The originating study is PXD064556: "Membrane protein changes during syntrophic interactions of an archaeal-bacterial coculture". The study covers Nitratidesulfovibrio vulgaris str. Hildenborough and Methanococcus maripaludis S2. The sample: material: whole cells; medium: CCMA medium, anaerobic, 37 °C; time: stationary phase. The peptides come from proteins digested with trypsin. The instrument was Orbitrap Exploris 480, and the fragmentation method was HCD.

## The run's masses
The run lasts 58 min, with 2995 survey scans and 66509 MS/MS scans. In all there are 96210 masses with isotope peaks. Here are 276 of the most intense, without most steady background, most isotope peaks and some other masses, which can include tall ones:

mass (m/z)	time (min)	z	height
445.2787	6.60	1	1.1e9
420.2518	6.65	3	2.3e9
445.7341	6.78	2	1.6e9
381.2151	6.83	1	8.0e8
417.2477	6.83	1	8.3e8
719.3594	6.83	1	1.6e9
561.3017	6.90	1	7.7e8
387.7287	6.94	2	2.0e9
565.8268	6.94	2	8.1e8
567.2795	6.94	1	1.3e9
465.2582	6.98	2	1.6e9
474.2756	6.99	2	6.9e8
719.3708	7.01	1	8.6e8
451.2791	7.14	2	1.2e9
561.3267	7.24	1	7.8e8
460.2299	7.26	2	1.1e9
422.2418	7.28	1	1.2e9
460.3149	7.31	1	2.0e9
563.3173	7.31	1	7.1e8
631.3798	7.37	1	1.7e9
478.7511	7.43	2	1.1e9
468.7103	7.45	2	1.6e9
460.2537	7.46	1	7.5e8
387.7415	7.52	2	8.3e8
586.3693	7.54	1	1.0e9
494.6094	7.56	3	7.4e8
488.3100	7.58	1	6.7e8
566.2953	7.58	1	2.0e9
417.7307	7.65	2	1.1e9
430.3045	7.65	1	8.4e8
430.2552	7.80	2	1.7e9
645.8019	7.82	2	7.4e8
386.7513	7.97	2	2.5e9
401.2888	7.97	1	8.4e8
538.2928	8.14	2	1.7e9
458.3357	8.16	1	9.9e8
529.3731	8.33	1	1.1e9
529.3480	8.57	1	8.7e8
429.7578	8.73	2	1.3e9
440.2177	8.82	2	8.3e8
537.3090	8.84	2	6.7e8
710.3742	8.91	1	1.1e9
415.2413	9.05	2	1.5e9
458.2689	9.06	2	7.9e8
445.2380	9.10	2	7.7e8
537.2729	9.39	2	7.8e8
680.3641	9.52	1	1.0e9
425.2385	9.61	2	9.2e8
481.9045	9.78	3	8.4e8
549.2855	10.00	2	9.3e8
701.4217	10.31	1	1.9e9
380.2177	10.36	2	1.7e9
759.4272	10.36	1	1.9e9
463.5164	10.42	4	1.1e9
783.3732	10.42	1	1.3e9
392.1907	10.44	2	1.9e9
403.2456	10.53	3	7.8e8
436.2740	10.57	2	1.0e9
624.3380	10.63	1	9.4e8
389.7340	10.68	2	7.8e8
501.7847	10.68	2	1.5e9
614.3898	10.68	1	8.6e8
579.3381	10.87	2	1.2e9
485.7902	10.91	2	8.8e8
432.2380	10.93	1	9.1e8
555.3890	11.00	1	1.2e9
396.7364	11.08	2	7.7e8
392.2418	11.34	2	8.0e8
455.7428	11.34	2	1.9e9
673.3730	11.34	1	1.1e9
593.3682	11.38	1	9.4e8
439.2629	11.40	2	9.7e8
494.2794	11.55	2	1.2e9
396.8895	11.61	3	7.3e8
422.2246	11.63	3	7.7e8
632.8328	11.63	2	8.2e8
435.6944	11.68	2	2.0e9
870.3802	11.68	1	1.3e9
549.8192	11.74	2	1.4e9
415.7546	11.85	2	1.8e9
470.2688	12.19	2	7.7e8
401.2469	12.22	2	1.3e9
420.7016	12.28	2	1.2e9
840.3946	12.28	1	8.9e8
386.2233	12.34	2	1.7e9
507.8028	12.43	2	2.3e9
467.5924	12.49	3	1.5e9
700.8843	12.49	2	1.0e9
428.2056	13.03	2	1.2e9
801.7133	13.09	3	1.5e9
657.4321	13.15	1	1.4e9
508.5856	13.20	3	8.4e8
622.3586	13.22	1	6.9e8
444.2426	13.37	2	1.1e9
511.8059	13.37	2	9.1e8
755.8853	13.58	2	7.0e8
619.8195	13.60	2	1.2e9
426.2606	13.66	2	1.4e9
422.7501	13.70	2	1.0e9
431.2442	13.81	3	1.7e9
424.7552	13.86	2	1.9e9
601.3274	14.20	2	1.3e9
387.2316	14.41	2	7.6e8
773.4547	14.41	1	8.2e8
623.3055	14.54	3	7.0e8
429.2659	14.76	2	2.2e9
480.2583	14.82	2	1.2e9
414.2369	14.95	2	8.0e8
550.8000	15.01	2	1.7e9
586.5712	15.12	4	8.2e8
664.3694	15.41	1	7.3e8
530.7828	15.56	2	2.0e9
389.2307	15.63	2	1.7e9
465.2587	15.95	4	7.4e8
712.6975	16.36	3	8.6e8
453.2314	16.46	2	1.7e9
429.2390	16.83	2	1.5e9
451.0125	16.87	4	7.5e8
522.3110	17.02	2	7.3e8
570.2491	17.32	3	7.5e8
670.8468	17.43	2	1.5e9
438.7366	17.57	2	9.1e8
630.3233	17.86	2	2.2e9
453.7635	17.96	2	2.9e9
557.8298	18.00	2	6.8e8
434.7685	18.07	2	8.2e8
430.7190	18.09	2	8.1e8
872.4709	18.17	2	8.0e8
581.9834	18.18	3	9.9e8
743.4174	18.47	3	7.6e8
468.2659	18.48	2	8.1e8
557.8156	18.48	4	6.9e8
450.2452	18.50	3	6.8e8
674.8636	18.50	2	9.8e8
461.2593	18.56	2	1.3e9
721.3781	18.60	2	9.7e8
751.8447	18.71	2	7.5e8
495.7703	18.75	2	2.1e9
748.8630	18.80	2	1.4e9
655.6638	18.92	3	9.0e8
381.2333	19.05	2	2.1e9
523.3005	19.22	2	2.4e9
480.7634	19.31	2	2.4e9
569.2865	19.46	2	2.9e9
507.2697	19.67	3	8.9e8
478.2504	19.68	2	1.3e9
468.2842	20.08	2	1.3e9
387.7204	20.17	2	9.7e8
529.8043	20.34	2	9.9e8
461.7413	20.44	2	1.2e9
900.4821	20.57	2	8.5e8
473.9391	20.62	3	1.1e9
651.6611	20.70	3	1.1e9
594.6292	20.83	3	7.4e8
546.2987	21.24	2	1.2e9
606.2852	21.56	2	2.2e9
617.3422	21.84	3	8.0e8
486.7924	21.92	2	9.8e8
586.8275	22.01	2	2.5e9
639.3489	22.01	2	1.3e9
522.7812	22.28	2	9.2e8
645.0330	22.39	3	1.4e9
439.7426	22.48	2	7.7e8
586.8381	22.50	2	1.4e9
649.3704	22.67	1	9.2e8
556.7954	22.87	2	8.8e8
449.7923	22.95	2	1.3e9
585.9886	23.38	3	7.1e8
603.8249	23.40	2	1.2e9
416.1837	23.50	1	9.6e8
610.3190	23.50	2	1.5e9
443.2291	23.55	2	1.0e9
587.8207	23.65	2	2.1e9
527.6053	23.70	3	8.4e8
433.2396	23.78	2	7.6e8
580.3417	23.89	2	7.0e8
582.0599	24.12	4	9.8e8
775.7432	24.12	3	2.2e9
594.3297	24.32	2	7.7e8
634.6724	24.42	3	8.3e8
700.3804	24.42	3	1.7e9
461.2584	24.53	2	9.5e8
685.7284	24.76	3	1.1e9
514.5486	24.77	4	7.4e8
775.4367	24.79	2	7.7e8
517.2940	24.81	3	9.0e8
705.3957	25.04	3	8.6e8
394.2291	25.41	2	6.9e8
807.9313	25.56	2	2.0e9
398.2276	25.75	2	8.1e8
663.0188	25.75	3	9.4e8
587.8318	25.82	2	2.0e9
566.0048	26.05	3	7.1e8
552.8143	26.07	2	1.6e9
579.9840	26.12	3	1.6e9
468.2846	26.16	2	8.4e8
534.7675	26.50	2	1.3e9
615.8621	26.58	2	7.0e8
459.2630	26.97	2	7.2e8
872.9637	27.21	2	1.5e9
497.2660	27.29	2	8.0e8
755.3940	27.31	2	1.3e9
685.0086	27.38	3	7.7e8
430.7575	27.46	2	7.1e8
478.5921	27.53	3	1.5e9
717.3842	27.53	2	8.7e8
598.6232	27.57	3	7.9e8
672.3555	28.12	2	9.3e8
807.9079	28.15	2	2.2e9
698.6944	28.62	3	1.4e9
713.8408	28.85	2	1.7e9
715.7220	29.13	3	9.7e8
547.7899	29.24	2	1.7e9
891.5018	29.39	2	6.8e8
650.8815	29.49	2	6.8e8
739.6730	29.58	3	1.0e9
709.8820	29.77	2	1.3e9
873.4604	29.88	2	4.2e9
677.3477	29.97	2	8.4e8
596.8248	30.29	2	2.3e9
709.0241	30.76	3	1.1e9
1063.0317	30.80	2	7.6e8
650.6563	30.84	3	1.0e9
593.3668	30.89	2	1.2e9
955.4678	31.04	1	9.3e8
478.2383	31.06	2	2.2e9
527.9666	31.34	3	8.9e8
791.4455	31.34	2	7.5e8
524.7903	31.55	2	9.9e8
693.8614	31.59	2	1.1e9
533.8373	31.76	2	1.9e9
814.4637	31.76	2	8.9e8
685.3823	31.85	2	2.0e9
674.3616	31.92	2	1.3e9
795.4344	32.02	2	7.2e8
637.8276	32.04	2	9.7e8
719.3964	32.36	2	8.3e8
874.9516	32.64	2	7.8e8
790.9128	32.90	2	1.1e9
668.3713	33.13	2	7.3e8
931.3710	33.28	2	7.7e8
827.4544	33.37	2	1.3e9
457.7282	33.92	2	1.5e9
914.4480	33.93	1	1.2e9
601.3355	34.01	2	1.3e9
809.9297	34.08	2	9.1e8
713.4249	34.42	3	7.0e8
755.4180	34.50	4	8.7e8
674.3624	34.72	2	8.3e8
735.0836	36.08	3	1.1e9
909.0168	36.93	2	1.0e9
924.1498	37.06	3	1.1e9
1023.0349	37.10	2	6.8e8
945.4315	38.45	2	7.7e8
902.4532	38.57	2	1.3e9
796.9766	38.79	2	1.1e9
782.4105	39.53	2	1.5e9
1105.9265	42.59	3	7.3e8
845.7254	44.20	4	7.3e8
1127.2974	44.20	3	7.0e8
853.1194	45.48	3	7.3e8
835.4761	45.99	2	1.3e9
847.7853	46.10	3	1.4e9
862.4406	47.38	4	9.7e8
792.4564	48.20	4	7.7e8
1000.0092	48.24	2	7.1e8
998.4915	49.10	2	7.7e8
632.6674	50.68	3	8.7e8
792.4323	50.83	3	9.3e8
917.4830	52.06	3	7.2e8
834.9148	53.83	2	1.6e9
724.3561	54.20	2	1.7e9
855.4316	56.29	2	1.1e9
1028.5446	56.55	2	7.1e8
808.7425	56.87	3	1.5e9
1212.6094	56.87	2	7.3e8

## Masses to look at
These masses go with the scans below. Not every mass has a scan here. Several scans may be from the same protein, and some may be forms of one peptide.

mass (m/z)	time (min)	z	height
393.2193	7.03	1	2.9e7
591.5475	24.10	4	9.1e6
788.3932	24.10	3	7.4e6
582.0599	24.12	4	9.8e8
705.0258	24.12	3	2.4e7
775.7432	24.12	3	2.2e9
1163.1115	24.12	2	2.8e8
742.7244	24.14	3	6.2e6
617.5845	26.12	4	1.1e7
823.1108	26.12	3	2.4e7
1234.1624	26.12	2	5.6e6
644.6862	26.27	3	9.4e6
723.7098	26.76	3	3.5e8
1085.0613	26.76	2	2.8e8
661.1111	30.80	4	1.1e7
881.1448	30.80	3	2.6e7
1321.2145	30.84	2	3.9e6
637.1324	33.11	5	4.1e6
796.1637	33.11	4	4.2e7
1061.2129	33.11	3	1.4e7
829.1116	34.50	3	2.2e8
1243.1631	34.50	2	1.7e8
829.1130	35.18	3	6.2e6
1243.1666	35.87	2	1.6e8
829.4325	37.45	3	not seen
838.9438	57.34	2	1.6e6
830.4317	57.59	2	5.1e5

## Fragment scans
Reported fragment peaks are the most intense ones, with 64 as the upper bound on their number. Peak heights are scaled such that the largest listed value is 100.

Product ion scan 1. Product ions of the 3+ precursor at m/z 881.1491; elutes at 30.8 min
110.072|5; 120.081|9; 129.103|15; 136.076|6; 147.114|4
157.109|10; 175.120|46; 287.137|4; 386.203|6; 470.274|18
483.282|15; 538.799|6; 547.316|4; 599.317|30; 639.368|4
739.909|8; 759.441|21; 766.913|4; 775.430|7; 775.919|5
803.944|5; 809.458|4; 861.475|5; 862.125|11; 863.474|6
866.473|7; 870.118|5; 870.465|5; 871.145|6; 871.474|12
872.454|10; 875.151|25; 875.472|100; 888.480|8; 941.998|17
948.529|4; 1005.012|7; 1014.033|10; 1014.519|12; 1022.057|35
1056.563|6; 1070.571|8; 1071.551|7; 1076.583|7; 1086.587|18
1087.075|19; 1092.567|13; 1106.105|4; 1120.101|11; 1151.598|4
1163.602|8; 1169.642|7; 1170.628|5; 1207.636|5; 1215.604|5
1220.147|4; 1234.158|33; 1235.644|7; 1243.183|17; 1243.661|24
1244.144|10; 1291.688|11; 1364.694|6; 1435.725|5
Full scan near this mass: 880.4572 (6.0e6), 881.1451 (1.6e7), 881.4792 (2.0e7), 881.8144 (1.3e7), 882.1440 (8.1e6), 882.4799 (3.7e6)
Possible identities:
#1 RAIEEPLRQIASNAGFEGSIVVER (confident)
Marked peaks: 120.08 (Imm-F), 157.11 (y1-H2O), 175.12 (y1), 287.14 (y2-NH3), 386.20 (y3-NH3), 470.27 (b4), 483.28 (b8²⁺), 538.80 (b9-NH3²⁺), 547.32 (b9²⁺), 599.32 (b5), 639.37 (b11²⁺), 739.91 (b13²⁺), 759.44 (y7), 766.91 (b14-NH3²⁺), 775.43 (b14²⁺), 803.94 (b15²⁺), 809.46 (b7), 870.47 (y8-H2O), 875.15 (precursor-H2O³⁺), 875.47 (precursor-NH3³⁺), 888.48 (y8), 942.00 (b17²⁺), 948.53 (b8-NH3), 1005.01 (b19-H2O²⁺), 1014.03 (b19²⁺), 1022.06 (y19²⁺), 1070.57 (b20²⁺), 1076.58 (b9-NH3), 1086.59 (y20²⁺), 1092.57 (y10), 1120.10 (b21²⁺), 1163.60 (y11), 1169.64 (b22²⁺), 1207.64 (y22²⁺), 1234.16 (b23²⁺), 1243.18 (y23²⁺), 1364.69 (y13), 1435.73 (y14)

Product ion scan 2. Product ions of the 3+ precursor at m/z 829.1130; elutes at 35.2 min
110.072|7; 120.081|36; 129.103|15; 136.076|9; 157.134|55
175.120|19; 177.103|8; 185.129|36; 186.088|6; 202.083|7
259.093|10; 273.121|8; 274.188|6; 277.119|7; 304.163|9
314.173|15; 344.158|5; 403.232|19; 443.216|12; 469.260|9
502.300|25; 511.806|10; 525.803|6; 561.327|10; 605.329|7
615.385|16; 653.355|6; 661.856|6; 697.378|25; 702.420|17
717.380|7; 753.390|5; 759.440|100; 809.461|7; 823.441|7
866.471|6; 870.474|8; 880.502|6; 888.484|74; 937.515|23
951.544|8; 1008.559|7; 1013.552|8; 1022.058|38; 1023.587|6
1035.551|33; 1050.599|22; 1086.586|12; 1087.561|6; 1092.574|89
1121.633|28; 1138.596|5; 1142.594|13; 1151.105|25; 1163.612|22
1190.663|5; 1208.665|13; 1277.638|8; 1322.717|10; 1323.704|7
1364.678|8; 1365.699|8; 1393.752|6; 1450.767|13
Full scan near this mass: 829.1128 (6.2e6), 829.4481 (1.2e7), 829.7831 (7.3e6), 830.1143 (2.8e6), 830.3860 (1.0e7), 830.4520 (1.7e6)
Relative to scan 1, this peptide measures about 156.11 Da lighter. The peaks in common include that scan's y1, y7, y8, y10, y11, y13, y19²⁺ and y20²⁺. Moved by the same mass, divided by the ion's charge: that scan's b4 to 314.17 (b3 here), b5 to 443.22 (b4 here), b7 to 653.36 (b6 here), b9²⁺ to 469.26 (b8²⁺ here), b11²⁺ to 561.33 (b10²⁺ here).
Possible identities:
#1 AIEEPLRQIASNAGFEGSIVVER (confident)
Marked peaks: 120.08 (Imm-F), 157.13 (a2), 175.12 (y1), 185.13 (b2), 186.09 (NA internal), 202.08 (SN internal), 259.09 (EE internal), 273.12 (ASN internal), 277.12 (FE internal), 304.16 (y2), 314.17 (b3), 344.16 (ASNA internal), 403.23 (y3), 443.22 (b4), 469.26 (b8²⁺), 502.30 (y4), 525.80 (b9²⁺), 561.33 (b10²⁺), 615.39 (y5), 653.36 (b6), 661.86 (b12²⁺), 697.38 (b13²⁺), 702.42 (y6), 717.38 (b14-NH3²⁺), 759.44 (y7), 809.46 (b7), 823.44 (precursor-NH3³⁺), 870.47 (y8-H2O), 888.48 (y8), 937.52 (b8), 1013.55 (y19-NH3²⁺), 1022.06 (y19²⁺), 1035.55 (y9), 1050.60 (b9), 1086.59 (y20²⁺), 1092.57 (y10), 1121.63 (b10), 1142.59 (y21-NH3²⁺), 1151.11 (y21²⁺), 1163.61 (y11), 1190.66 (b11-H2O), 1208.67 (b11), 1322.72 (b12), 1364.68 (y13), 1393.75 (b13), 1450.77 (b14)

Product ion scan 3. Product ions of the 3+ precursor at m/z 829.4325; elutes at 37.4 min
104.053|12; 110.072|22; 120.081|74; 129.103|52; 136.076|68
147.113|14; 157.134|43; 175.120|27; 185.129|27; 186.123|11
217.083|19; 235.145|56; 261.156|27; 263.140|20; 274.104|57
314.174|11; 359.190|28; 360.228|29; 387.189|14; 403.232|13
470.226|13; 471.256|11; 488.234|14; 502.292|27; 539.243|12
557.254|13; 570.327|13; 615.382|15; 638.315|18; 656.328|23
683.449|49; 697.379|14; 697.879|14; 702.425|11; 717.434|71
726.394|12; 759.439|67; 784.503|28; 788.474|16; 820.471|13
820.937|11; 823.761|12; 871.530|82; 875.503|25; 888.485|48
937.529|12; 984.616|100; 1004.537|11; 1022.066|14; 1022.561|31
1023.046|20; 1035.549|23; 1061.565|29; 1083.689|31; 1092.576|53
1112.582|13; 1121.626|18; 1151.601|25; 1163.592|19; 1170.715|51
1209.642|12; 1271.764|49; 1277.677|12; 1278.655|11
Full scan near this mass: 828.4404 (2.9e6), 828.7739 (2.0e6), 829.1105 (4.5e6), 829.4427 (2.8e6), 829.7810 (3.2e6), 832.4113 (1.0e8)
Compared with scan 2, the neutral mass is about 0.96 Da heavier. Recurring here: scan 2's y4, y5, y6, y7, y8, y9, y10 and y11. Shifted by that mass, divided by the ion's charge: scan 2's y21²⁺ to 1151.60.
Possible identities:
#1 AIEEPLRQIASN[Deamidated]AGFEGSIVVER (possible)
#2 AIEEPLRQ[Deamidated]IASNAGFEGSIVVER (unlikely)
#3 AIEEPLRQIASNAGFEGSIVVER picked at isotope +1 (unlikely)
Marked peaks, assuming the first: 120.08 (Imm-F), 157.13 (a2), 175.12 (y1), 185.13 (b2), 274.10 (ASN[Deamidated] internal), 314.17 (b3), 387.19 (IASN[Deamidated] internal), 403.23 (y3), 502.29 (y4), 615.38 (y5), 697.88 (b13²⁺), 702.43 (y6), 726.39 (b14²⁺), 759.44 (y7), 823.76 (precursor-NH3³⁺), 888.49 (y8), 937.53 (b8), 1022.56 (y19²⁺), 1035.55 (y9), 1092.58 (y10), 1121.63 (b10), 1151.60 (y21²⁺), 1163.59 (y11), 1278.66 (y12)

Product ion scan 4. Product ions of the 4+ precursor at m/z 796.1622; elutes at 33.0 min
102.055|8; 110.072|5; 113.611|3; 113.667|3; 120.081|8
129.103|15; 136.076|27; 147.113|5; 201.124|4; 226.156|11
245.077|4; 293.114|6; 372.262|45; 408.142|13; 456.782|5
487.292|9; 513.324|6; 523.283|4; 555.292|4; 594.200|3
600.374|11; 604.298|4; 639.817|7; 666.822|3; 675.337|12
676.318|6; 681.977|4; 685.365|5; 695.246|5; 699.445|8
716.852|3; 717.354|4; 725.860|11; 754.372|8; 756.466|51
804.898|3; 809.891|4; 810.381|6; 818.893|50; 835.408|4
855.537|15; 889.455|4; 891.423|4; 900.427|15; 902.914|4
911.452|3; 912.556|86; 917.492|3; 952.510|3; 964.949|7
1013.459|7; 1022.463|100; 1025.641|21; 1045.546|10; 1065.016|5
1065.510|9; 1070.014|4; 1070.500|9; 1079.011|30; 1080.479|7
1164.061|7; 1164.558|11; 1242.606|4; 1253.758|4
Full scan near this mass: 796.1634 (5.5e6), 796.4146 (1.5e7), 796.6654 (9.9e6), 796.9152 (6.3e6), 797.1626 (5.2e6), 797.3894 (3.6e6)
Possible identities:
#1 VREGKDGFGFNAATGEYEDLIGVGVIDPKK (confident)
Marked peaks: 102.06 (Imm-E), 120.08 (b2-NH3²⁺), 129.10 (y1-H2O), 136.08 (Imm-Y), 147.11 (y1), 226.16 (PK internal), 245.08 (ED internal), 293.11 (EY internal), 372.26 (y3), 408.14 (YED internal), 456.78 (y9²⁺), 487.29 (y4), 513.32 (y10²⁺), 600.37 (y5), 604.30 (b11²⁺), 639.82 (b12²⁺), 666.82 (b13-NH3²⁺), 675.34 (b13²⁺), 681.98 (b19³⁺), 685.37 (b6), 699.45 (y6), 716.85 (b14-H2O²⁺), 717.35 (b14-NH3²⁺), 725.86 (b14²⁺), 754.37 (b15²⁺), 756.47 (y7), 809.89 (b16-H2O²⁺), 810.38 (b16-NH3²⁺), 818.89 (b16²⁺), 855.54 (y8), 889.46 (b8), 891.42 (b17-H2O²⁺), 900.43 (b17²⁺), 912.56 (y9), 952.51 (y18²⁺), 964.95 (b18²⁺), 1013.46 (b19-H2O²⁺), 1022.46 (b19²⁺), 1025.64 (y10), 1070.50 (b20-NH3²⁺), 1079.01 (b20²⁺), 1164.06 (b22²⁺), 1164.56 (b22²⁺+i), 1253.76 (y12)

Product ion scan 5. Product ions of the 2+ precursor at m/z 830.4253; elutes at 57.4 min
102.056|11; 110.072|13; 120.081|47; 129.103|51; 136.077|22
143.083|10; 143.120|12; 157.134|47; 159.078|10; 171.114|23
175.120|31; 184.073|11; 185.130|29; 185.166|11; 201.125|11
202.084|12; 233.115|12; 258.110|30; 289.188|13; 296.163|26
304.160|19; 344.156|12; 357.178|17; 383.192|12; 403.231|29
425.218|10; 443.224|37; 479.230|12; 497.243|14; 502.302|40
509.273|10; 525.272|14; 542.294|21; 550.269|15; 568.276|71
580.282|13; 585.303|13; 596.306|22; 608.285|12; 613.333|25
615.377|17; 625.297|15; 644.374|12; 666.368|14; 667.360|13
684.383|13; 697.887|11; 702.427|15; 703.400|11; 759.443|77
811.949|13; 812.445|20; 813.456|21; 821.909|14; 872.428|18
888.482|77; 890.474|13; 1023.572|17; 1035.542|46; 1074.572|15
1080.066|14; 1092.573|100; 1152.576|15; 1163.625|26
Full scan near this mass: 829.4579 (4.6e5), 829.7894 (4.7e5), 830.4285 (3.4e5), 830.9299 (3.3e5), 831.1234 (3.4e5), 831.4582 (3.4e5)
Compared with scan 2, the neutral mass is about 825.48 Da lighter. Recurring here: that scan's y4, y5, y6, y7, y8, y9, y10 and y11. Shifted by that mass: scan 2's b11 to 383.19 (b4 here), b12 to 497.24 (b5 here), b13 to 568.28 (b6 here), b14 to 625.30 (b7 here).
Possible identities:
#1 [Gln->pyro-Glu]-QIASNAGFEGSIVVER (confident)
Marked peaks: 102.06 (Imm-E), 120.08 (Imm-F), 157.13 (IA-CO internal), 159.08 (AS internal), 175.12 (y1), 184.07 (SN-H2O internal), 185.13 (IA internal), 201.13 (SI internal), 202.08 (SN internal), 296.16 (b3), 304.16 (y2), 344.16 (ASNA internal), 383.19 (b4), 403.23 (y3), 479.23 (b5-H2O), 497.24 (b5), 502.30 (y4), 509.27 (y9-H2O²⁺), 550.27 (b6-H2O), 568.28 (b6), 615.38 (y5), 625.30 (b7), 702.43 (y6), 759.44 (y7), 821.91 (precursor-NH3²⁺), 888.48 (y8), 1035.54 (y9), 1074.57 (y10-H2O), 1092.57 (y10), 1163.63 (y11)

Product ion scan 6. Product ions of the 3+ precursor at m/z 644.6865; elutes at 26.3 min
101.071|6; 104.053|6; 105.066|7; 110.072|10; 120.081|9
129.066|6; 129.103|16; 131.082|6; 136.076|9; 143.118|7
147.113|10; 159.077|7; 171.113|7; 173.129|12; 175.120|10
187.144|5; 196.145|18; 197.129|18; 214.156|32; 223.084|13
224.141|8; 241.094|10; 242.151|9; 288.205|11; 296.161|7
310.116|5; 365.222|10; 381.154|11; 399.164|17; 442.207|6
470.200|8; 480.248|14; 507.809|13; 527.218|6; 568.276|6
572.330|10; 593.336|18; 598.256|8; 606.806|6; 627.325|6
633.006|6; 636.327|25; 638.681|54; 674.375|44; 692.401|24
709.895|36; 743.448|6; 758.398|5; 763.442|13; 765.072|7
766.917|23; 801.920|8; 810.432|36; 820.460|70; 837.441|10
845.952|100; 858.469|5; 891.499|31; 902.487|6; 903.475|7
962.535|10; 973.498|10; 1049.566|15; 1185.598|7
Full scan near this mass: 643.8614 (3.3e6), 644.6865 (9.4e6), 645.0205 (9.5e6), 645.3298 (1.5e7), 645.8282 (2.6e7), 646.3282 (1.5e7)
Possible identities:
#1 QIASNAGFEGSIVVERVR (confident)
Marked peaks: 101.07 (a1), 120.08 (Imm-F), 129.07 (AG internal), 131.08 (AS-CO internal), 159.08 (AS internal), 175.12 (y1), 214.16 (a2), 224.14 (b2-H2O), 242.15 (b2), 296.16 (b3-NH3), 507.81 (y9²⁺), 568.28 (b6-NH3), 572.33 (y10²⁺), 638.68 (precursor-H2O³⁺), 674.38 (y12²⁺), 709.90 (y13²⁺), 758.40 (y14-NH3²⁺), 766.92 (y14²⁺), 801.92 (y15-NH3²⁺), 810.43 (y15²⁺), 837.44 (y16-NH3²⁺), 845.95 (y16²⁺), 902.49 (y17²⁺)

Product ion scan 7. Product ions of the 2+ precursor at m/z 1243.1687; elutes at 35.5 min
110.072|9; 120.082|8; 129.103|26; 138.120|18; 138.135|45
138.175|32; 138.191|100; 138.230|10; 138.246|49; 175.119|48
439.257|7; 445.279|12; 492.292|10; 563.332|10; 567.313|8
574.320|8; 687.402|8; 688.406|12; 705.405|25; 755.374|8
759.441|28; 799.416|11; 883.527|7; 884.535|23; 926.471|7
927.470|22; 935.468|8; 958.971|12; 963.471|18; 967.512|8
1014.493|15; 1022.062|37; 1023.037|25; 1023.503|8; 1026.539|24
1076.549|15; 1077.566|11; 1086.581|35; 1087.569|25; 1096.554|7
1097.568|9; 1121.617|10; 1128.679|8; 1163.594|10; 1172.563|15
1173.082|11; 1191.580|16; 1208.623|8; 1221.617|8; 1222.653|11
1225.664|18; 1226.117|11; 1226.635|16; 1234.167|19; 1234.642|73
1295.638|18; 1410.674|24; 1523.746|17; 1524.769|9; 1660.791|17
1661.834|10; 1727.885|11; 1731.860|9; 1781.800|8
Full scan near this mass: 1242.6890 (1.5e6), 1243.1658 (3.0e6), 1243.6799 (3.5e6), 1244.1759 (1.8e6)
The same neutral mass as scan 2, at another charge and at about the same time. Shared peaks include that scan's b10, y1, y7, y11, y19²⁺ and y20²⁺.
Possible identities:
#1 AIEEPLRQIASNAGFEGSIVVER (probable)
Marked peaks: 120.08 (Imm-F), 175.12 (y1), 759.44 (y7), 799.42 (b15²⁺), 927.47 (b18-NH3²⁺), 1022.06 (y19²⁺), 1077.57 (y20-H2O²⁺), 1086.58 (y20²⁺), 1121.62 (b10), 1163.59 (y11), 1234.17 (precursor-H2O²⁺), 1234.64 (precursor-NH3²⁺)

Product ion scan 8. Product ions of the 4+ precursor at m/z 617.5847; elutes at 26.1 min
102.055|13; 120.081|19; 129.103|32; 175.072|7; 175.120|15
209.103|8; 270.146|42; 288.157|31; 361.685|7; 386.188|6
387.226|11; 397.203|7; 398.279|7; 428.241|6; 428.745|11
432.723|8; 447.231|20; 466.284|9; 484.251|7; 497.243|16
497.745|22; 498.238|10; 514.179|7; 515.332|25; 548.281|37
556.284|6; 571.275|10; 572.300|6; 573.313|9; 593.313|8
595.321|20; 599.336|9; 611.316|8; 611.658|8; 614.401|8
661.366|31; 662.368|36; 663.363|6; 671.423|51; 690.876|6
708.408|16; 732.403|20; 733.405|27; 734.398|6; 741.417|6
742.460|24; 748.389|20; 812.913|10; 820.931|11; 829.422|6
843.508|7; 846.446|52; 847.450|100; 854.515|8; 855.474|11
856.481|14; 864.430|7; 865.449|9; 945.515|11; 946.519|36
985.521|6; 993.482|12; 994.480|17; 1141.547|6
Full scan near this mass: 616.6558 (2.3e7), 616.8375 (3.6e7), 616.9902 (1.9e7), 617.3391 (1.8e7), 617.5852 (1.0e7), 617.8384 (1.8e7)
Possible identities:
#1 VAKVLDDIKPADDDETAGVNIIR (confident)
Marked peaks: 102.06 (Imm-E), 175.12 (y1), 398.28 (b4), 515.33 (y4), 614.40 (y5), 671.42 (y6), 690.88 (b13²⁺), 741.42 (b7), 742.46 (y7), 748.39 (b14²⁺), 812.91 (b15²⁺), 843.51 (y8)
Another precursor seems to contribute: SSLVNALTGTNR (2+, m/z 616.84): 175.07 (b2), 288.16 (b3), 387.23 (b4), 447.23 (y4), 548.28 (y5), 661.37 (y6), 732.40 (y7), 846.45 (y8), 945.52 (y9)

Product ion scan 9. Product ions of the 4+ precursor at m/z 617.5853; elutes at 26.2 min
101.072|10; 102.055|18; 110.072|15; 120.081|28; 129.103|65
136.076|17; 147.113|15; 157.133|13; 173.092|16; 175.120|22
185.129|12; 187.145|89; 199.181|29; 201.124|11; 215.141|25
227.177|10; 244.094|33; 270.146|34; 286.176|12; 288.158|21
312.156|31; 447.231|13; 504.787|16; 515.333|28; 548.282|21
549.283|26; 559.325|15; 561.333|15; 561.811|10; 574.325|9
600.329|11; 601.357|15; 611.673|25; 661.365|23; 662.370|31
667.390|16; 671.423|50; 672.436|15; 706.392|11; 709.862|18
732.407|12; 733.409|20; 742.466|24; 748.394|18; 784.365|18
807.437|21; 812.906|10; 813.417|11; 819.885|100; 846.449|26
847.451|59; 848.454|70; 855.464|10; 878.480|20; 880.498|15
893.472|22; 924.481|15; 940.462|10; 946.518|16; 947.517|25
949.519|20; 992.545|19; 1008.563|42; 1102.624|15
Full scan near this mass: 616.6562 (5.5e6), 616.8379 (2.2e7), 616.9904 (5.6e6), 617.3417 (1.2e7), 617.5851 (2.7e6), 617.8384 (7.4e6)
The same precursor as scan 8 and at about the same time. Shared peaks include scan 8's b14²⁺, b15²⁺, y1, y4, y6 and y7.
Possible identities:
#1 VAKVLDDIKPADDDETAGVNIIR (probable)
Marked peaks: 102.06 (Imm-E), 175.12 (y1), 515.33 (y4), 671.42 (y6), 742.47 (y7), 748.39 (b14²⁺), 812.91 (b15²⁺)
Another precursor seems to contribute: SSLVNALTGTNR (2+, m/z 616.84): 288.16 (b3), 447.23 (y4), 548.28 (y5), 661.37 (y6), 732.41 (y7), 846.45 (y8)

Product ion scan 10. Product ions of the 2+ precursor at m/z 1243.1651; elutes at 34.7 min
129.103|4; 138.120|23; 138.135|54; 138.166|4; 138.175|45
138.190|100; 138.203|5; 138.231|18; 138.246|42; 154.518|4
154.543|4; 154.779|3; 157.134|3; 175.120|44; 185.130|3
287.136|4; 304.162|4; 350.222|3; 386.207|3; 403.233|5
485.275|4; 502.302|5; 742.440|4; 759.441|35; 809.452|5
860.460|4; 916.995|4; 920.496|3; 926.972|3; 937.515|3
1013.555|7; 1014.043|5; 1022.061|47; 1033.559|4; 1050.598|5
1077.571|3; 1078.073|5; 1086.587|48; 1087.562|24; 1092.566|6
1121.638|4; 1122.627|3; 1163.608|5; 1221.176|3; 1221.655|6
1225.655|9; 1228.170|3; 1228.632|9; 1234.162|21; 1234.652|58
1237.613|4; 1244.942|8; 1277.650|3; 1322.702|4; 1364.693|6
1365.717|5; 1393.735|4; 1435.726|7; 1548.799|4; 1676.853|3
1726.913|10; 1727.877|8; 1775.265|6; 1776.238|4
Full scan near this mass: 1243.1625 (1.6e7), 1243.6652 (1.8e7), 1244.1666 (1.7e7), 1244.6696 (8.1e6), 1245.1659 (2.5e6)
The same neutral mass as scan 2, at another charge. Recurring here: that scan's y3, y4, y7, y10, y11, y13, y19²⁺ and y20²⁺.
Possible identities:
#1 AIEEPLRQIASNAGFEGSIVVER (confident)
Marked peaks: 157.13 (a2), 175.12 (y1), 185.13 (b2), 287.14 (y2-NH3), 304.16 (y2), 386.21 (y3-NH3), 403.23 (y3), 485.28 (y4-NH3), 502.30 (y4), 759.44 (y7), 809.45 (b7), 917.00 (y17²⁺), 920.50 (b8-NH3), 926.97 (b18-H2O²⁺), 937.52 (b8), 1013.56 (y19-NH3²⁺), 1022.06 (y19²⁺), 1033.56 (b9-NH3), 1050.60 (b9), 1077.57 (y20-H2O²⁺), 1078.07 (y20-NH3²⁺), 1086.59 (y20²⁺), 1092.57 (y10), 1121.64 (b10), 1163.61 (y11), 1234.16 (precursor-H2O²⁺), 1234.65 (precursor-NH3²⁺), 1277.65 (y12), 1322.70 (b12), 1364.69 (y13), 1393.74 (b13), 1435.73 (y14), 1548.80 (y15), 1676.85 (y16)

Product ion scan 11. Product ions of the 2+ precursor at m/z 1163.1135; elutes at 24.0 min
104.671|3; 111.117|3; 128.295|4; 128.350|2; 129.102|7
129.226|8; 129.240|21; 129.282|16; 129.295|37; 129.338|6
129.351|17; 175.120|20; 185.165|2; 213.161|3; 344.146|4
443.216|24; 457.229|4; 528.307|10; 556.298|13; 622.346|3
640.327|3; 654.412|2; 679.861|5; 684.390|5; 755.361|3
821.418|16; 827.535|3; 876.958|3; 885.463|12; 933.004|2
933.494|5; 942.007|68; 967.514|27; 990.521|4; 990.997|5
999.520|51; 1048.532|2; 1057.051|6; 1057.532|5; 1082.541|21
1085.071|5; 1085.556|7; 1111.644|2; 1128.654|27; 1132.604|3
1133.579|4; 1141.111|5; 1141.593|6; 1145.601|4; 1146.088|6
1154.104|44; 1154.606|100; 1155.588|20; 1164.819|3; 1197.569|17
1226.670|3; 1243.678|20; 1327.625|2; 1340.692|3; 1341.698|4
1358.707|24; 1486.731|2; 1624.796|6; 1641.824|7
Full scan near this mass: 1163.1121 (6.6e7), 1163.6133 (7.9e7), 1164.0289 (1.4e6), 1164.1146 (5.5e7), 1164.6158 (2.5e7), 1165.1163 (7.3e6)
Possible identities:
#1 VLDDIKPADDDETAGVNIIRR (confident)
Marked peaks: 175.12 (y1), 185.17 (a2), 213.16 (b2), 344.15 (LDD internal), 443.22 (b4), 457.23 (LDDI internal), 528.31 (a5), 556.30 (b5), 622.35 (y11²⁺), 654.41 (y5-NH3), 679.86 (y12²⁺), 684.39 (b6), 821.42 (y15²⁺), 876.96 (y16-NH3²⁺), 885.46 (y16²⁺), 933.00 (y17-H2O²⁺), 933.49 (y17-NH3²⁺), 942.01 (y17²⁺), 967.51 (b9), 990.52 (y18-H2O²⁺), 999.52 (y18²⁺), 1082.54 (b10), 1128.65 (y10), 1154.10 (precursor-H2O²⁺), 1154.61 (precursor-NH3²⁺), 1197.57 (b11), 1243.68 (y11), 1340.69 (y12-H2O), 1341.70 (y12-H2O+i), 1358.71 (y12), 1624.80 (y15-NH3), 1641.82 (y15)

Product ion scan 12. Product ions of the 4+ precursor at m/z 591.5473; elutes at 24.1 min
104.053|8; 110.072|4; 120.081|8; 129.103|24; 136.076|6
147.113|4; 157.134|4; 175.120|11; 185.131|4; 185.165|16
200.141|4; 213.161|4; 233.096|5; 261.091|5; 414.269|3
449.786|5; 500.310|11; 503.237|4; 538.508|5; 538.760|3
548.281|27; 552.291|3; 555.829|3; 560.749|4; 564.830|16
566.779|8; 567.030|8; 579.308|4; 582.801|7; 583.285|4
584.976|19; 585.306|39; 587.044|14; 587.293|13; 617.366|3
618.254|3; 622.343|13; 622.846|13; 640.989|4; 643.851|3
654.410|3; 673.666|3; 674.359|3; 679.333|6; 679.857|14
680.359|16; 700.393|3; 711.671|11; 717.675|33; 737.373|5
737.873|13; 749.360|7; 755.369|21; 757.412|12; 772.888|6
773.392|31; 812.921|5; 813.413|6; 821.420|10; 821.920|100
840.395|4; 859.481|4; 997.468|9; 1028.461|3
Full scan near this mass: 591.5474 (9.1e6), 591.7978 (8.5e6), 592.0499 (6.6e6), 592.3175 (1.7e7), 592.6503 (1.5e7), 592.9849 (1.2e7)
Possible identities: unidentified

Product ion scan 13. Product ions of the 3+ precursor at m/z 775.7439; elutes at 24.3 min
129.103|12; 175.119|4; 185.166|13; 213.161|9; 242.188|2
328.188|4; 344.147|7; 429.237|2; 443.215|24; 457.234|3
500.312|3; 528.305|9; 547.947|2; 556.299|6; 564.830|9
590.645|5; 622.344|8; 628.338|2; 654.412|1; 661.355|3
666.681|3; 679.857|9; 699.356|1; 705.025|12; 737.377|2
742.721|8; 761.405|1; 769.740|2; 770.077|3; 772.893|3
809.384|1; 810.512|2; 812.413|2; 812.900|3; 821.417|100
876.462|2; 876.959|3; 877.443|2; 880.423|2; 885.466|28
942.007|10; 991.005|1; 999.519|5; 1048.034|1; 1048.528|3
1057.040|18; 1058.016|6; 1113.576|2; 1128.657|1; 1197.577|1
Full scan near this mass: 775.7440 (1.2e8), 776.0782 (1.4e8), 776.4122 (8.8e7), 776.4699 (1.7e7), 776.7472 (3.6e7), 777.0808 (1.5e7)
The same neutral mass as scan 11, at another charge and at about the same time. Recurring here: scan 11's y1, y10, y11²⁺, y12²⁺, y15²⁺, y16²⁺, y17²⁺ and y18²⁺.
Possible identities:
#1 VLDDIKPADDDETAGVNIIRR (confident)
Marked peaks: 175.12 (y1), 185.17 (a2), 213.16 (b2), 242.19 (IK internal), 328.19 (b3), 344.15 (LDD internal), 443.22 (b4), 457.23 (LDDI internal), 500.31 (y9²⁺), 528.31 (a5), 556.30 (b5), 564.83 (y10²⁺), 622.34 (y11²⁺), 654.41 (y5-NH3), 666.68 (y18³⁺), 679.86 (y12²⁺), 705.03 (y19³⁺), 737.38 (y13²⁺), 742.72 (y20³⁺), 769.74 (precursor-H2O³⁺), 770.08 (precursor-H2O³⁺+i), 772.89 (y14²⁺), 812.41 (y15-H2O²⁺), 812.90 (y15-NH3²⁺), 821.42 (y15²⁺), 876.46 (y16-H2O²⁺), 876.96 (y16-NH3²⁺), 885.47 (y16²⁺), 942.01 (y17²⁺), 991.01 (y18-NH3²⁺), 999.52 (y18²⁺), 1048.03 (y19-H2O²⁺), 1048.53 (y19-NH3²⁺), 1057.04 (y19²⁺), 1113.58 (y20²⁺), 1128.66 (y10), 1197.58 (b11)

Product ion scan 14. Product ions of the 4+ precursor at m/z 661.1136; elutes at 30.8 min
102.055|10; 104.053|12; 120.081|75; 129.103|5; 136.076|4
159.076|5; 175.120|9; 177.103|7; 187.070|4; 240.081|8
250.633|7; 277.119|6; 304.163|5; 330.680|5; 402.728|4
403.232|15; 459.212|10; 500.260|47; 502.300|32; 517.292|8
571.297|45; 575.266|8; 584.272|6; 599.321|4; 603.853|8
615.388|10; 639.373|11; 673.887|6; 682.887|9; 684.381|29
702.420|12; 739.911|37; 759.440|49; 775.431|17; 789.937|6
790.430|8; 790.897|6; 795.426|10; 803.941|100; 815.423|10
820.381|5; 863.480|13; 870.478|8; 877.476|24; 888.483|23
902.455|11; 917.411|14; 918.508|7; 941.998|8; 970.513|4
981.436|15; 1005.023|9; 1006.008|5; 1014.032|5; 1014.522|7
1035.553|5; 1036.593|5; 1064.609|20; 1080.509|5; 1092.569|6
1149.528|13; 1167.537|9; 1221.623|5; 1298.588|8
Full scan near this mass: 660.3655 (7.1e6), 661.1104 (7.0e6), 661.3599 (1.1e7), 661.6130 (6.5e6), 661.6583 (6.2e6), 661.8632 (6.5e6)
The same neutral mass as scan 1, in a different charge state and at about the same time. Shared peaks include that scan's b14²⁺, b15²⁺, b17²⁺, b19²⁺, y1, y7, y8 and y10.
Possible identities:
#1 RAIEEPLRQIASNAGFEGSIVVER (confident)
Marked peaks: 102.06 (Imm-E), 120.08 (Imm-F), 159.08 (AS internal), 175.12 (y1), 187.07 (EG internal), 277.12 (FE internal), 304.16 (y2), 403.23 (y3), 502.30 (y4), 517.29 (b14³⁺), 599.32 (b5), 603.85 (b10²⁺), 615.39 (y5), 639.37 (b11²⁺), 673.89 (b12-H2O²⁺), 682.89 (b12²⁺), 702.42 (y6), 739.91 (b13²⁺), 759.44 (y7), 775.43 (b14²⁺), 795.43 (b15-NH3²⁺), 803.94 (b15²⁺), 870.48 (y8-H2O), 877.48 (b16²⁺), 888.48 (y8), 942.00 (b17²⁺), 970.51 (b18²⁺), 1005.02 (b19-H2O²⁺), 1014.03 (b19²⁺), 1035.55 (y9), 1092.57 (y10)

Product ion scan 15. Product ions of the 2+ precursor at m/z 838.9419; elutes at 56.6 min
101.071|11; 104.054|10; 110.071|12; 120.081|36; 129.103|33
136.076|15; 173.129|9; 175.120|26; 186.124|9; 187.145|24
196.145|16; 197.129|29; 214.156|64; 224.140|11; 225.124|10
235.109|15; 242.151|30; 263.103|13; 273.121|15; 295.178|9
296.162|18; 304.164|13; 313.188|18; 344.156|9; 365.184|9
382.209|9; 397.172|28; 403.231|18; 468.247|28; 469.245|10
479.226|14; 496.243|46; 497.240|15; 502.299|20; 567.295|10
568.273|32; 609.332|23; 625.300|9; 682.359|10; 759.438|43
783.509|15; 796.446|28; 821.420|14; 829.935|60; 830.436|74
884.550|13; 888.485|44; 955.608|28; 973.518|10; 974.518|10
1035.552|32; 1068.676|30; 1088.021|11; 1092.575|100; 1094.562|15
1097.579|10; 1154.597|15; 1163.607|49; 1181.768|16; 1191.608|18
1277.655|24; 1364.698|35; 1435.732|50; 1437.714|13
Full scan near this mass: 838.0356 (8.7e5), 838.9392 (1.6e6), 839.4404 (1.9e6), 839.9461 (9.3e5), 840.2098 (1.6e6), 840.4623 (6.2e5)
Against scan 5, this peptide measures about 17.03 Da heavier. Shared peaks include that scan's y2, y3, y4, y7, y8, y9, y10 and y11. Moved by the same mass: scan 5's b3 to 313.19.
Possible identities:
#1 QIASNAGFEGSIVVER (confident)
Marked peaks: 101.07 (a1), 120.08 (Imm-F), 175.12 (y1), 214.16 (a2), 224.14 (b2-H2O), 225.12 (b2-NH3), 242.15 (b2), 273.12 (ASN internal), 295.18 (b3-H2O), 296.16 (b3-NH3), 304.16 (y2), 313.19 (b3), 344.16 (ASNA internal), 382.21 (b4-H2O), 403.23 (y3), 497.24 (b5-NH3), 502.30 (y4), 567.30 (b6-H2O), 568.27 (b6-NH3), 625.30 (b7-NH3), 759.44 (y7), 829.94 (precursor-H2O²⁺), 830.44 (precursor-NH3²⁺), 888.49 (y8), 1035.55 (y9), 1092.58 (y10), 1163.61 (y11), 1277.66 (y12), 1364.70 (y13), 1435.73 (y14)

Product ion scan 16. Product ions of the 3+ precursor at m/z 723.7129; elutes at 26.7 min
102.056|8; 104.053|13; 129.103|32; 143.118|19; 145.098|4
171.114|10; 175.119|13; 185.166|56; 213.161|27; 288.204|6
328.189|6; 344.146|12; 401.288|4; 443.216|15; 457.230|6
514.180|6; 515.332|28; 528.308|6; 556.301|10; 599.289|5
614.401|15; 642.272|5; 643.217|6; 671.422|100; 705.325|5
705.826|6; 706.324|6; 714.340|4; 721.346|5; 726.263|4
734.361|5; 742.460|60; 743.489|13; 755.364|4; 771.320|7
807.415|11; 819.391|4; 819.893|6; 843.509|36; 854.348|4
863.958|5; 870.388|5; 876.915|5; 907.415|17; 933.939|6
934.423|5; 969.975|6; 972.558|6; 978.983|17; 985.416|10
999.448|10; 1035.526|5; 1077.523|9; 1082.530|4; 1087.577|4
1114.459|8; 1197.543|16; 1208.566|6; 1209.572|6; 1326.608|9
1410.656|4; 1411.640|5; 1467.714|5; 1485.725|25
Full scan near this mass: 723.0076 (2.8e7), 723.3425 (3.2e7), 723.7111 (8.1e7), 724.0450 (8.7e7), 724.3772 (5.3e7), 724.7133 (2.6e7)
Relative to scan 13, the neutral mass is about 156.09 Da lighter. Recurring here: scan 13's b2, b3, b4, b5 and y1. Moved by the same mass, divided by the ion's charge: scan 13's y10 to 972.56 (y9 here), y16²⁺ to 807.42 (y15²⁺ here), y17²⁺ to 863.96 (y16²⁺ here), y19²⁺ to 978.98 (y18²⁺ here), y20²⁺ to 1035.53 (y19²⁺ here).
Possible identities:
#1 VLDDIKPADDDETAGVNIIR (confident)
Marked peaks: 102.06 (Imm-E), 175.12 (y1), 185.17 (a2), 213.16 (b2), 288.20 (y2), 328.19 (b3), 344.15 (LDD internal), 401.29 (y3), 443.22 (b4), 457.23 (LDDI internal), 514.18 (PADDD internal), 515.33 (y4), 528.31 (a5), 556.30 (b5), 599.29 (b11²⁺), 614.40 (y5), 671.42 (y6), 705.33 (b13-H2O²⁺), 705.83 (b13-NH3²⁺), 706.32 (b13-NH3²⁺+i), 714.34 (b13²⁺), 734.36 (y14-H2O²⁺), 742.46 (y7), 807.42 (y15²⁺), 819.39 (b16-NH3²⁺), 819.89 (b16-NH3²⁺+i), 843.51 (y8), 863.96 (y16²⁺), 969.98 (y18-H2O²⁺), 972.56 (y9), 978.98 (y18²⁺), 1035.53 (y19²⁺), 1087.58 (y10), 1326.61 (b12), 1467.71 (y14-H2O), 1485.73 (y14)
Another precursor seems to contribute: AVMNNGGIAMMGIGESDSEKR (3+, m/z 723.01): 171.11 (b2), 721.35 (y6), 907.42 (y8), 1077.52 (y10), 1208.57 (y11)

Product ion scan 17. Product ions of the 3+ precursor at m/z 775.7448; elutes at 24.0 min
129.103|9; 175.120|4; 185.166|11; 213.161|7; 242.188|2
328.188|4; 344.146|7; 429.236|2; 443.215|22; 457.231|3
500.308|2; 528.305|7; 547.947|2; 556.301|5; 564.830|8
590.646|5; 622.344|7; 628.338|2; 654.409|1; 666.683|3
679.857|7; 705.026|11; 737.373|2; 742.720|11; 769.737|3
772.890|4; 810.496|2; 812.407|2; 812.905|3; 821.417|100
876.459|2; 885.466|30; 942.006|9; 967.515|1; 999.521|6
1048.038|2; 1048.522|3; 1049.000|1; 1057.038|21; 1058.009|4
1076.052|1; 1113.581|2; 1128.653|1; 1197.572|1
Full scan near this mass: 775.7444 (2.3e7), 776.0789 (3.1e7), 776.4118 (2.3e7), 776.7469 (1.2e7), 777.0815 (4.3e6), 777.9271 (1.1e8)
The same neutral mass as scan 11, in a different charge state and at about the same time. The peaks in common include that scan's y1, y10, y11²⁺, y12²⁺, y15²⁺, y16²⁺, y17²⁺ and y18²⁺.
Possible identities:
#1 VLDDIKPADDDETAGVNIIRR (confident)
Marked peaks: 175.12 (y1), 185.17 (a2), 213.16 (b2), 242.19 (IK internal), 328.19 (b3), 344.15 (LDD internal), 443.22 (b4), 457.23 (LDDI internal), 500.31 (y9²⁺), 528.31 (a5), 556.30 (b5), 564.83 (y10²⁺), 622.34 (y11²⁺), 654.41 (y5-NH3), 666.68 (y18³⁺), 679.86 (y12²⁺), 705.03 (y19³⁺), 737.37 (y13²⁺), 742.72 (y20³⁺), 769.74 (precursor-H2O³⁺), 772.89 (y14²⁺), 810.50 (y7-NH3), 812.41 (y15-H2O²⁺), 812.91 (y15-NH3²⁺), 821.42 (y15²⁺), 876.46 (y16-H2O²⁺), 885.47 (y16²⁺), 942.01 (y17²⁺), 967.52 (b9), 999.52 (y18²⁺), 1048.04 (y19-H2O²⁺), 1048.52 (y19-NH3²⁺), 1057.04 (y19²⁺), 1076.05 (b20²⁺), 1113.58 (y20²⁺), 1128.65 (y10), 1197.57 (b11)

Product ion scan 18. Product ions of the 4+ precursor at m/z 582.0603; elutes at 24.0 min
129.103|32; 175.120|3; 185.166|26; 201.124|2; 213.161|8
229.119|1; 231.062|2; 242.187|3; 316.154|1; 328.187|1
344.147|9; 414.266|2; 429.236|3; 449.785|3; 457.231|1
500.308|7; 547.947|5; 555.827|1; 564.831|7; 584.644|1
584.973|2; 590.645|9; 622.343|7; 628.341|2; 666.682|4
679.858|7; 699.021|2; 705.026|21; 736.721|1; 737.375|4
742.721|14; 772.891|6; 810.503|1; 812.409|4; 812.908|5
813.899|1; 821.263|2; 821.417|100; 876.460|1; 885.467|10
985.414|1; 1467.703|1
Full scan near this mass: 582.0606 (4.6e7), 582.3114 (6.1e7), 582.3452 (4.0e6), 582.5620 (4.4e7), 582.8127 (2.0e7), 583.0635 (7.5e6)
Same neutral mass as scan 11, in a different charge state and at about the same time. Recurring here: scan 11's b2, y1, y11²⁺, y12²⁺, y15²⁺ and y16²⁺.
Possible identities:
#1 VLDDIKPADDDETAGVNIIRR (confident)
Marked peaks: 175.12 (y1), 185.17 (a2), 201.12 (LD-CO internal), 213.16 (b2), 229.12 (LD internal), 231.06 (DD internal), 242.19 (IK internal), 328.19 (b3), 344.15 (LDD internal), 414.27 (y7²⁺), 449.79 (y8²⁺), 457.23 (LDDI internal), 500.31 (y9²⁺), 547.95 (y15³⁺), 555.83 (y10-H2O²⁺), 564.83 (y10²⁺), 590.65 (y16³⁺), 622.34 (y11²⁺), 628.34 (y17³⁺), 666.68 (y18³⁺), 679.86 (y12²⁺), 705.03 (y19³⁺), 737.38 (y13²⁺), 742.72 (y20³⁺), 772.89 (y14²⁺), 810.50 (y7-NH3), 812.41 (y15-H2O²⁺), 812.91 (y15-NH3²⁺), 821.42 (y15²⁺), 876.46 (y16-H2O²⁺), 885.47 (y16²⁺)

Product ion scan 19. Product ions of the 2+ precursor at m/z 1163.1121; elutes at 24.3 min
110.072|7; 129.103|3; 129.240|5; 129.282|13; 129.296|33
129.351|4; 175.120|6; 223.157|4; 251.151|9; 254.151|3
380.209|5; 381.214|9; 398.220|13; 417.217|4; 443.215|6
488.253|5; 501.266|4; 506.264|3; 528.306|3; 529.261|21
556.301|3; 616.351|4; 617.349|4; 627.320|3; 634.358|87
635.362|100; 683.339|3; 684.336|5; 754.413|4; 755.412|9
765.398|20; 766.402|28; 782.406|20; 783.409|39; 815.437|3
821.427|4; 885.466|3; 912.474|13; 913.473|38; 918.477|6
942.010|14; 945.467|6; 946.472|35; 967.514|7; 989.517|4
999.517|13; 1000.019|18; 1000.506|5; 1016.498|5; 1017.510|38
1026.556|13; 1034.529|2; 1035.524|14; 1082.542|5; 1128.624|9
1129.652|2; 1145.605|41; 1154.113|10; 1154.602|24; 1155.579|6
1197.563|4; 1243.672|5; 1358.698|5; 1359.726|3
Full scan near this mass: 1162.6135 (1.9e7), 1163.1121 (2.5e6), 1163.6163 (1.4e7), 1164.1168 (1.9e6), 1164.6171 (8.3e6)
The same neutral mass as scan 13, in a different charge state and at about the same time. Recurring here: scan 13's b4, b5, b11, y1, y15²⁺, y16²⁺, y17²⁺ and y18²⁺.
Possible identities:
#1 VLDDIKPADDDETAGVNIIRR (probable)
Marked peaks: 175.12 (y1), 443.22 (b4), 528.31 (a5), 556.30 (b5), 821.43 (y15²⁺), 885.47 (y16²⁺), 942.01 (y17²⁺), 967.51 (b9), 999.52 (y18²⁺), 1000.02 (y18²⁺+i), 1082.54 (b10), 1154.11 (precursor-H2O²⁺), 1154.60 (precursor-NH3²⁺), 1197.56 (b11), 1243.67 (y11), 1358.70 (y12)

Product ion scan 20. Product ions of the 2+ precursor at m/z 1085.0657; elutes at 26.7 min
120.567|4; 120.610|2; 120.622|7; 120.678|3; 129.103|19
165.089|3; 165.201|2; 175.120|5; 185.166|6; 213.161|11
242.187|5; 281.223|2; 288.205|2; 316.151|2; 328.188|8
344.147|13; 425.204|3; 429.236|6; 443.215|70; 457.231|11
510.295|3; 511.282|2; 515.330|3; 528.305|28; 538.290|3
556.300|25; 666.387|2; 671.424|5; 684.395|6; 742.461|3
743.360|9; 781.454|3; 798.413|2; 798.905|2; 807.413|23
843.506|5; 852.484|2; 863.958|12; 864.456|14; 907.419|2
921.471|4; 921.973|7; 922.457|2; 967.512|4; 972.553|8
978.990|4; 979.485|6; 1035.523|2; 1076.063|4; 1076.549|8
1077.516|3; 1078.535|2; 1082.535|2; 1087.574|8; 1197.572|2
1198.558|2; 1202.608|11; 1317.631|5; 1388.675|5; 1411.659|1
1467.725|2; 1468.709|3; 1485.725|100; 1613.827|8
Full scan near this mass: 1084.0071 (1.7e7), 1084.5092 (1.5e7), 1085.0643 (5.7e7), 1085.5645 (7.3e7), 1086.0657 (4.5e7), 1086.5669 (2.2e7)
The same neutral mass as scan 16, at another charge and at about the same time. The peaks in common include that scan's y8, y9, y10, y14, y15²⁺, y16²⁺, y18²⁺ and y19²⁺.
Possible identities:
#1 VLDDIKPADDDETAGVNIIR (confident)
Marked peaks: 175.12 (y1), 185.17 (a2), 213.16 (b2), 242.19 (IK internal), 288.21 (y2), 328.19 (b3), 344.15 (LDD internal), 425.20 (b4-H2O), 443.22 (b4), 457.23 (LDDI internal), 515.33 (y4), 528.31 (a5), 538.29 (b5-H2O), 556.30 (b5), 666.39 (b6-H2O), 671.42 (y6), 684.40 (b6), 742.46 (y7), 743.36 (y14²⁺), 781.45 (b7), 798.41 (y15-H2O²⁺), 798.91 (y15-NH3²⁺), 807.41 (y15²⁺), 843.51 (y8), 852.48 (b8), 863.96 (y16²⁺), 864.46 (y16²⁺+i), 921.47 (y17²⁺), 921.97 (y17²⁺+i), 967.51 (b9), 972.55 (y9), 978.99 (y18²⁺), 979.49 (y18²⁺+i), 1035.52 (y19²⁺), 1076.06 (precursor-H2O²⁺), 1076.55 (precursor-NH3²⁺), 1082.54 (b10), 1087.57 (y10), 1197.57 (b11), 1202.61 (y11), 1317.63 (y12), 1388.68 (y13), 1467.73 (y14-H2O), 1468.71 (y14-NH3), 1485.73 (y14), 1613.83 (y15)

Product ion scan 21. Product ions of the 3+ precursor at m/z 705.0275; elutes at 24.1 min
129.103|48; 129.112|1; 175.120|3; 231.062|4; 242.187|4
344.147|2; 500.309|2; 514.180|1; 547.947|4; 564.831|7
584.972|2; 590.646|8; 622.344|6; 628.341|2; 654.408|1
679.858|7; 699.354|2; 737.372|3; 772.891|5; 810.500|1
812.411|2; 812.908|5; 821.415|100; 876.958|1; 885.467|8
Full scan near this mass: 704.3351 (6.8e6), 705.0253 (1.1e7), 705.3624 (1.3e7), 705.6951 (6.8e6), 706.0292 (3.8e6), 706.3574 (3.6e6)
Compared with scan 19, this peptide measures about 212.15 Da lighter. The two peak together, so the shorter may have broken off the longer in the ion source. The peaks in common include that scan's y1, y15²⁺ and y16²⁺. Moved by the same mass: that scan's b4 to 231.06 (b2 here), b5 to 344.15 (b3 here).
Possible identities:
#1 DDIKPADDDETAGVNIIRR (confident)
Marked peaks: 175.12 (y1), 231.06 (b2), 242.19 (IK internal), 344.15 (b3), 500.31 (y9²⁺), 514.18 (PADDD internal), 564.83 (y10²⁺), 590.65 (y16³⁺), 622.34 (y11²⁺), 628.34 (y17³⁺), 654.41 (y5-NH3), 679.86 (y12²⁺), 699.35 (precursor-NH3³⁺), 737.37 (y13²⁺), 772.89 (y14²⁺), 810.50 (y7-NH3), 812.41 (y15-H2O²⁺), 812.91 (y15-NH3²⁺), 821.42 (y15²⁺), 876.96 (y16-NH3²⁺), 885.47 (y16²⁺)

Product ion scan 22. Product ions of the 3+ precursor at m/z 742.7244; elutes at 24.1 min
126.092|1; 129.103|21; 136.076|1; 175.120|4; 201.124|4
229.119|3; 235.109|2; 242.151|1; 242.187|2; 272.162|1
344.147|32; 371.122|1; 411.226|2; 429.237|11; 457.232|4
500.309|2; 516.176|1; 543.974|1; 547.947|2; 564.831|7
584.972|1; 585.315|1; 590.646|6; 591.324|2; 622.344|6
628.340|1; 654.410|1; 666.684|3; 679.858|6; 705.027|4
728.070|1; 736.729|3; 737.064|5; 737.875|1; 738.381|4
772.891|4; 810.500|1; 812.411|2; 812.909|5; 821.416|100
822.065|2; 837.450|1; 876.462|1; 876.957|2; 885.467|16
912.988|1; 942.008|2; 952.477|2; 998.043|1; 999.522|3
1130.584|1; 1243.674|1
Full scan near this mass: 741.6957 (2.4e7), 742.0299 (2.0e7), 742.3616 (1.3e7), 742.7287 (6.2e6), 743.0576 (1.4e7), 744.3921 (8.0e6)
Against scan 19, the neutral mass is about 99.06 Da lighter. Shared peaks include scan 19's y1, y11, y15²⁺, y16²⁺, y17²⁺ and y18²⁺. Shifted by that mass: scan 19's b4 to 344.15 (b3 here), b5 to 457.23 (b4 here).
Possible identities:
#1 LDDIKPADDDETAGVNIIRR (confident)
Marked peaks: 175.12 (y1), 201.12 (a2), 229.12 (b2), 242.19 (IK internal), 344.15 (b3), 429.24 (a4), 457.23 (b4), 500.31 (y9²⁺), 564.83 (y10²⁺), 622.34 (y11²⁺), 628.34 (y17³⁺), 654.41 (y5-NH3), 666.68 (y18³⁺), 679.86 (y12²⁺), 705.03 (y19³⁺), 772.89 (y14²⁺), 810.50 (y7-NH3), 812.41 (y15-H2O²⁺), 812.91 (y15-NH3²⁺), 821.42 (y15²⁺), 876.46 (y16-H2O²⁺), 876.96 (y16-NH3²⁺), 885.47 (y16²⁺), 942.01 (y17²⁺), 999.52 (y18²⁺), 1243.67 (y11)

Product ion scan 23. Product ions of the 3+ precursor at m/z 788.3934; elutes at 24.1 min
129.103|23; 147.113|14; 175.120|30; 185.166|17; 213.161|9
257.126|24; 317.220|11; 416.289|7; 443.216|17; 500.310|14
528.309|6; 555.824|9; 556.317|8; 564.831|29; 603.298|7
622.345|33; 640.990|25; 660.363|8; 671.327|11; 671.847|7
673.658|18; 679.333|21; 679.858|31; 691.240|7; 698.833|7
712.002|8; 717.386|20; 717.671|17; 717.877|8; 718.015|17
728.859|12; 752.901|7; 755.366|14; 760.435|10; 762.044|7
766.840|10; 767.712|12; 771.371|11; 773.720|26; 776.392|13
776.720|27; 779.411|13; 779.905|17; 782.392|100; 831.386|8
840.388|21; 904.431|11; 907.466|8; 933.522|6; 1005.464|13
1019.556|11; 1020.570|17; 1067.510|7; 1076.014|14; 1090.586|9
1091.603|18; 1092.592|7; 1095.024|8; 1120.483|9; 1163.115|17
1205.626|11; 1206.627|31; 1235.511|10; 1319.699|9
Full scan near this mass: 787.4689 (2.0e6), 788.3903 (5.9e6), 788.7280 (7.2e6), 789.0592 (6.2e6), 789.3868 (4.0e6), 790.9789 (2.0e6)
Possible identities:
#1 VLDDIKPADDDETAGVNIIRR with a calcium ion in place of two protons (+37.947 Da); the site is not settled (possible)
Marked peaks: 175.12 (y1), 185.17 (a2), 213.16 (b2), 443.22 (b4), 500.31 (y9²⁺), 555.82 (y10-H2O²⁺), 556.32 (y10-NH3²⁺), 564.83 (y10²⁺), 622.35 (y11²⁺), 679.33 (y18³⁺), 679.86 (y12²⁺), 717.67 (y19³⁺), 755.37 (y20³⁺), 782.39 (precursor-H2O³⁺), 831.39 (y15-H2O²⁺), 840.39 (y15²⁺), 904.43 (y16²⁺), 1005.46 (b9), 1076.01 (y19²⁺), 1095.02 (b20²⁺), 1120.48 (b10), 1235.51 (b11)

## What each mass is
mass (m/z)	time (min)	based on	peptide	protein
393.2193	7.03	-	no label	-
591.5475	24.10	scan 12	no label	-
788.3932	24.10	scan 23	VLDDIKPADDDETAGVNIIRR plus a calcium ion in place of two protons (+37.947 Da), site not determined (only a guess)	groEL, if the peptide is right
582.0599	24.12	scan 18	VLDDIKPADDDETAGVNIIRR	groEL
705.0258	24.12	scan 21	DDIKPADDDETAGVNIIRR	groEL
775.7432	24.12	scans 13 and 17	VLDDIKPADDDETAGVNIIRR	groEL
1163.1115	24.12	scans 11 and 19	VLDDIKPADDDETAGVNIIRR	groEL
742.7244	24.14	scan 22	LDDIKPADDDETAGVNIIRR	groEL
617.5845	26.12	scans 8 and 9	VAKVLDDIKPADDDETAGVNIIR	groEL
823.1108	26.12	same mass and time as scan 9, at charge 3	VAKVLDDIKPADDDETAGVNIIR	groEL
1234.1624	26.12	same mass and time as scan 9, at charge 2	VAKVLDDIKPADDDETAGVNIIR	groEL
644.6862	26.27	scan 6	QIASNAGFEGSIVVERVR	groEL
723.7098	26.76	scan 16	VLDDIKPADDDETAGVNIIR	groEL
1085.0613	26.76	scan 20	VLDDIKPADDDETAGVNIIR	groEL
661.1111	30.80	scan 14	RAIEEPLRQIASNAGFEGSIVVER	groEL
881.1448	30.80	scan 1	RAIEEPLRQIASNAGFEGSIVVER	groEL
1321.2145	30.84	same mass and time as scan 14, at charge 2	RAIEEPLRQIASNAGFEGSIVVER	groEL
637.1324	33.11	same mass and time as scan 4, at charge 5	VREGKDGFGFNAATGEYEDLIGVGVIDPKK	groEL
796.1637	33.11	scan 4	VREGKDGFGFNAATGEYEDLIGVGVIDPKK	groEL
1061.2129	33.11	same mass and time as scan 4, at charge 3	VREGKDGFGFNAATGEYEDLIGVGVIDPKK	groEL
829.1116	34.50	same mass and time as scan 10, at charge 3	AIEEPLRQIASNAGFEGSIVVER	groEL
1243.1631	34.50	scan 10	AIEEPLRQIASNAGFEGSIVVER	groEL
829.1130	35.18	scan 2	AIEEPLRQIASNAGFEGSIVVER	groEL
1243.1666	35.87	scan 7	AIEEPLRQIASNAGFEGSIVVER	groEL
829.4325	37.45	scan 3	AIEEPLRQIASN[Deamidated]AGFEGSIVVER (uncertain)	groEL, if the peptide is right
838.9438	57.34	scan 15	QIASNAGFEGSIVVER	groEL
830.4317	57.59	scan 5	[Gln->pyro-Glu]-QIASNAGFEGSIVVER	groEL

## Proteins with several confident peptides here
- Scans 1, 2, 4, 5, 6, 7, 8, 9, 10, 11, 13, 14, 15, 16, 17, 18, 19, 20, 21 and 22: 10 peptides of Chaperonin GroEL (groEL, Q72AL6, Nitratidesulfovibrio vulgaris). These scans cover residues 422-498 of its 547 residues. Scans 3 and 23 may belong here too.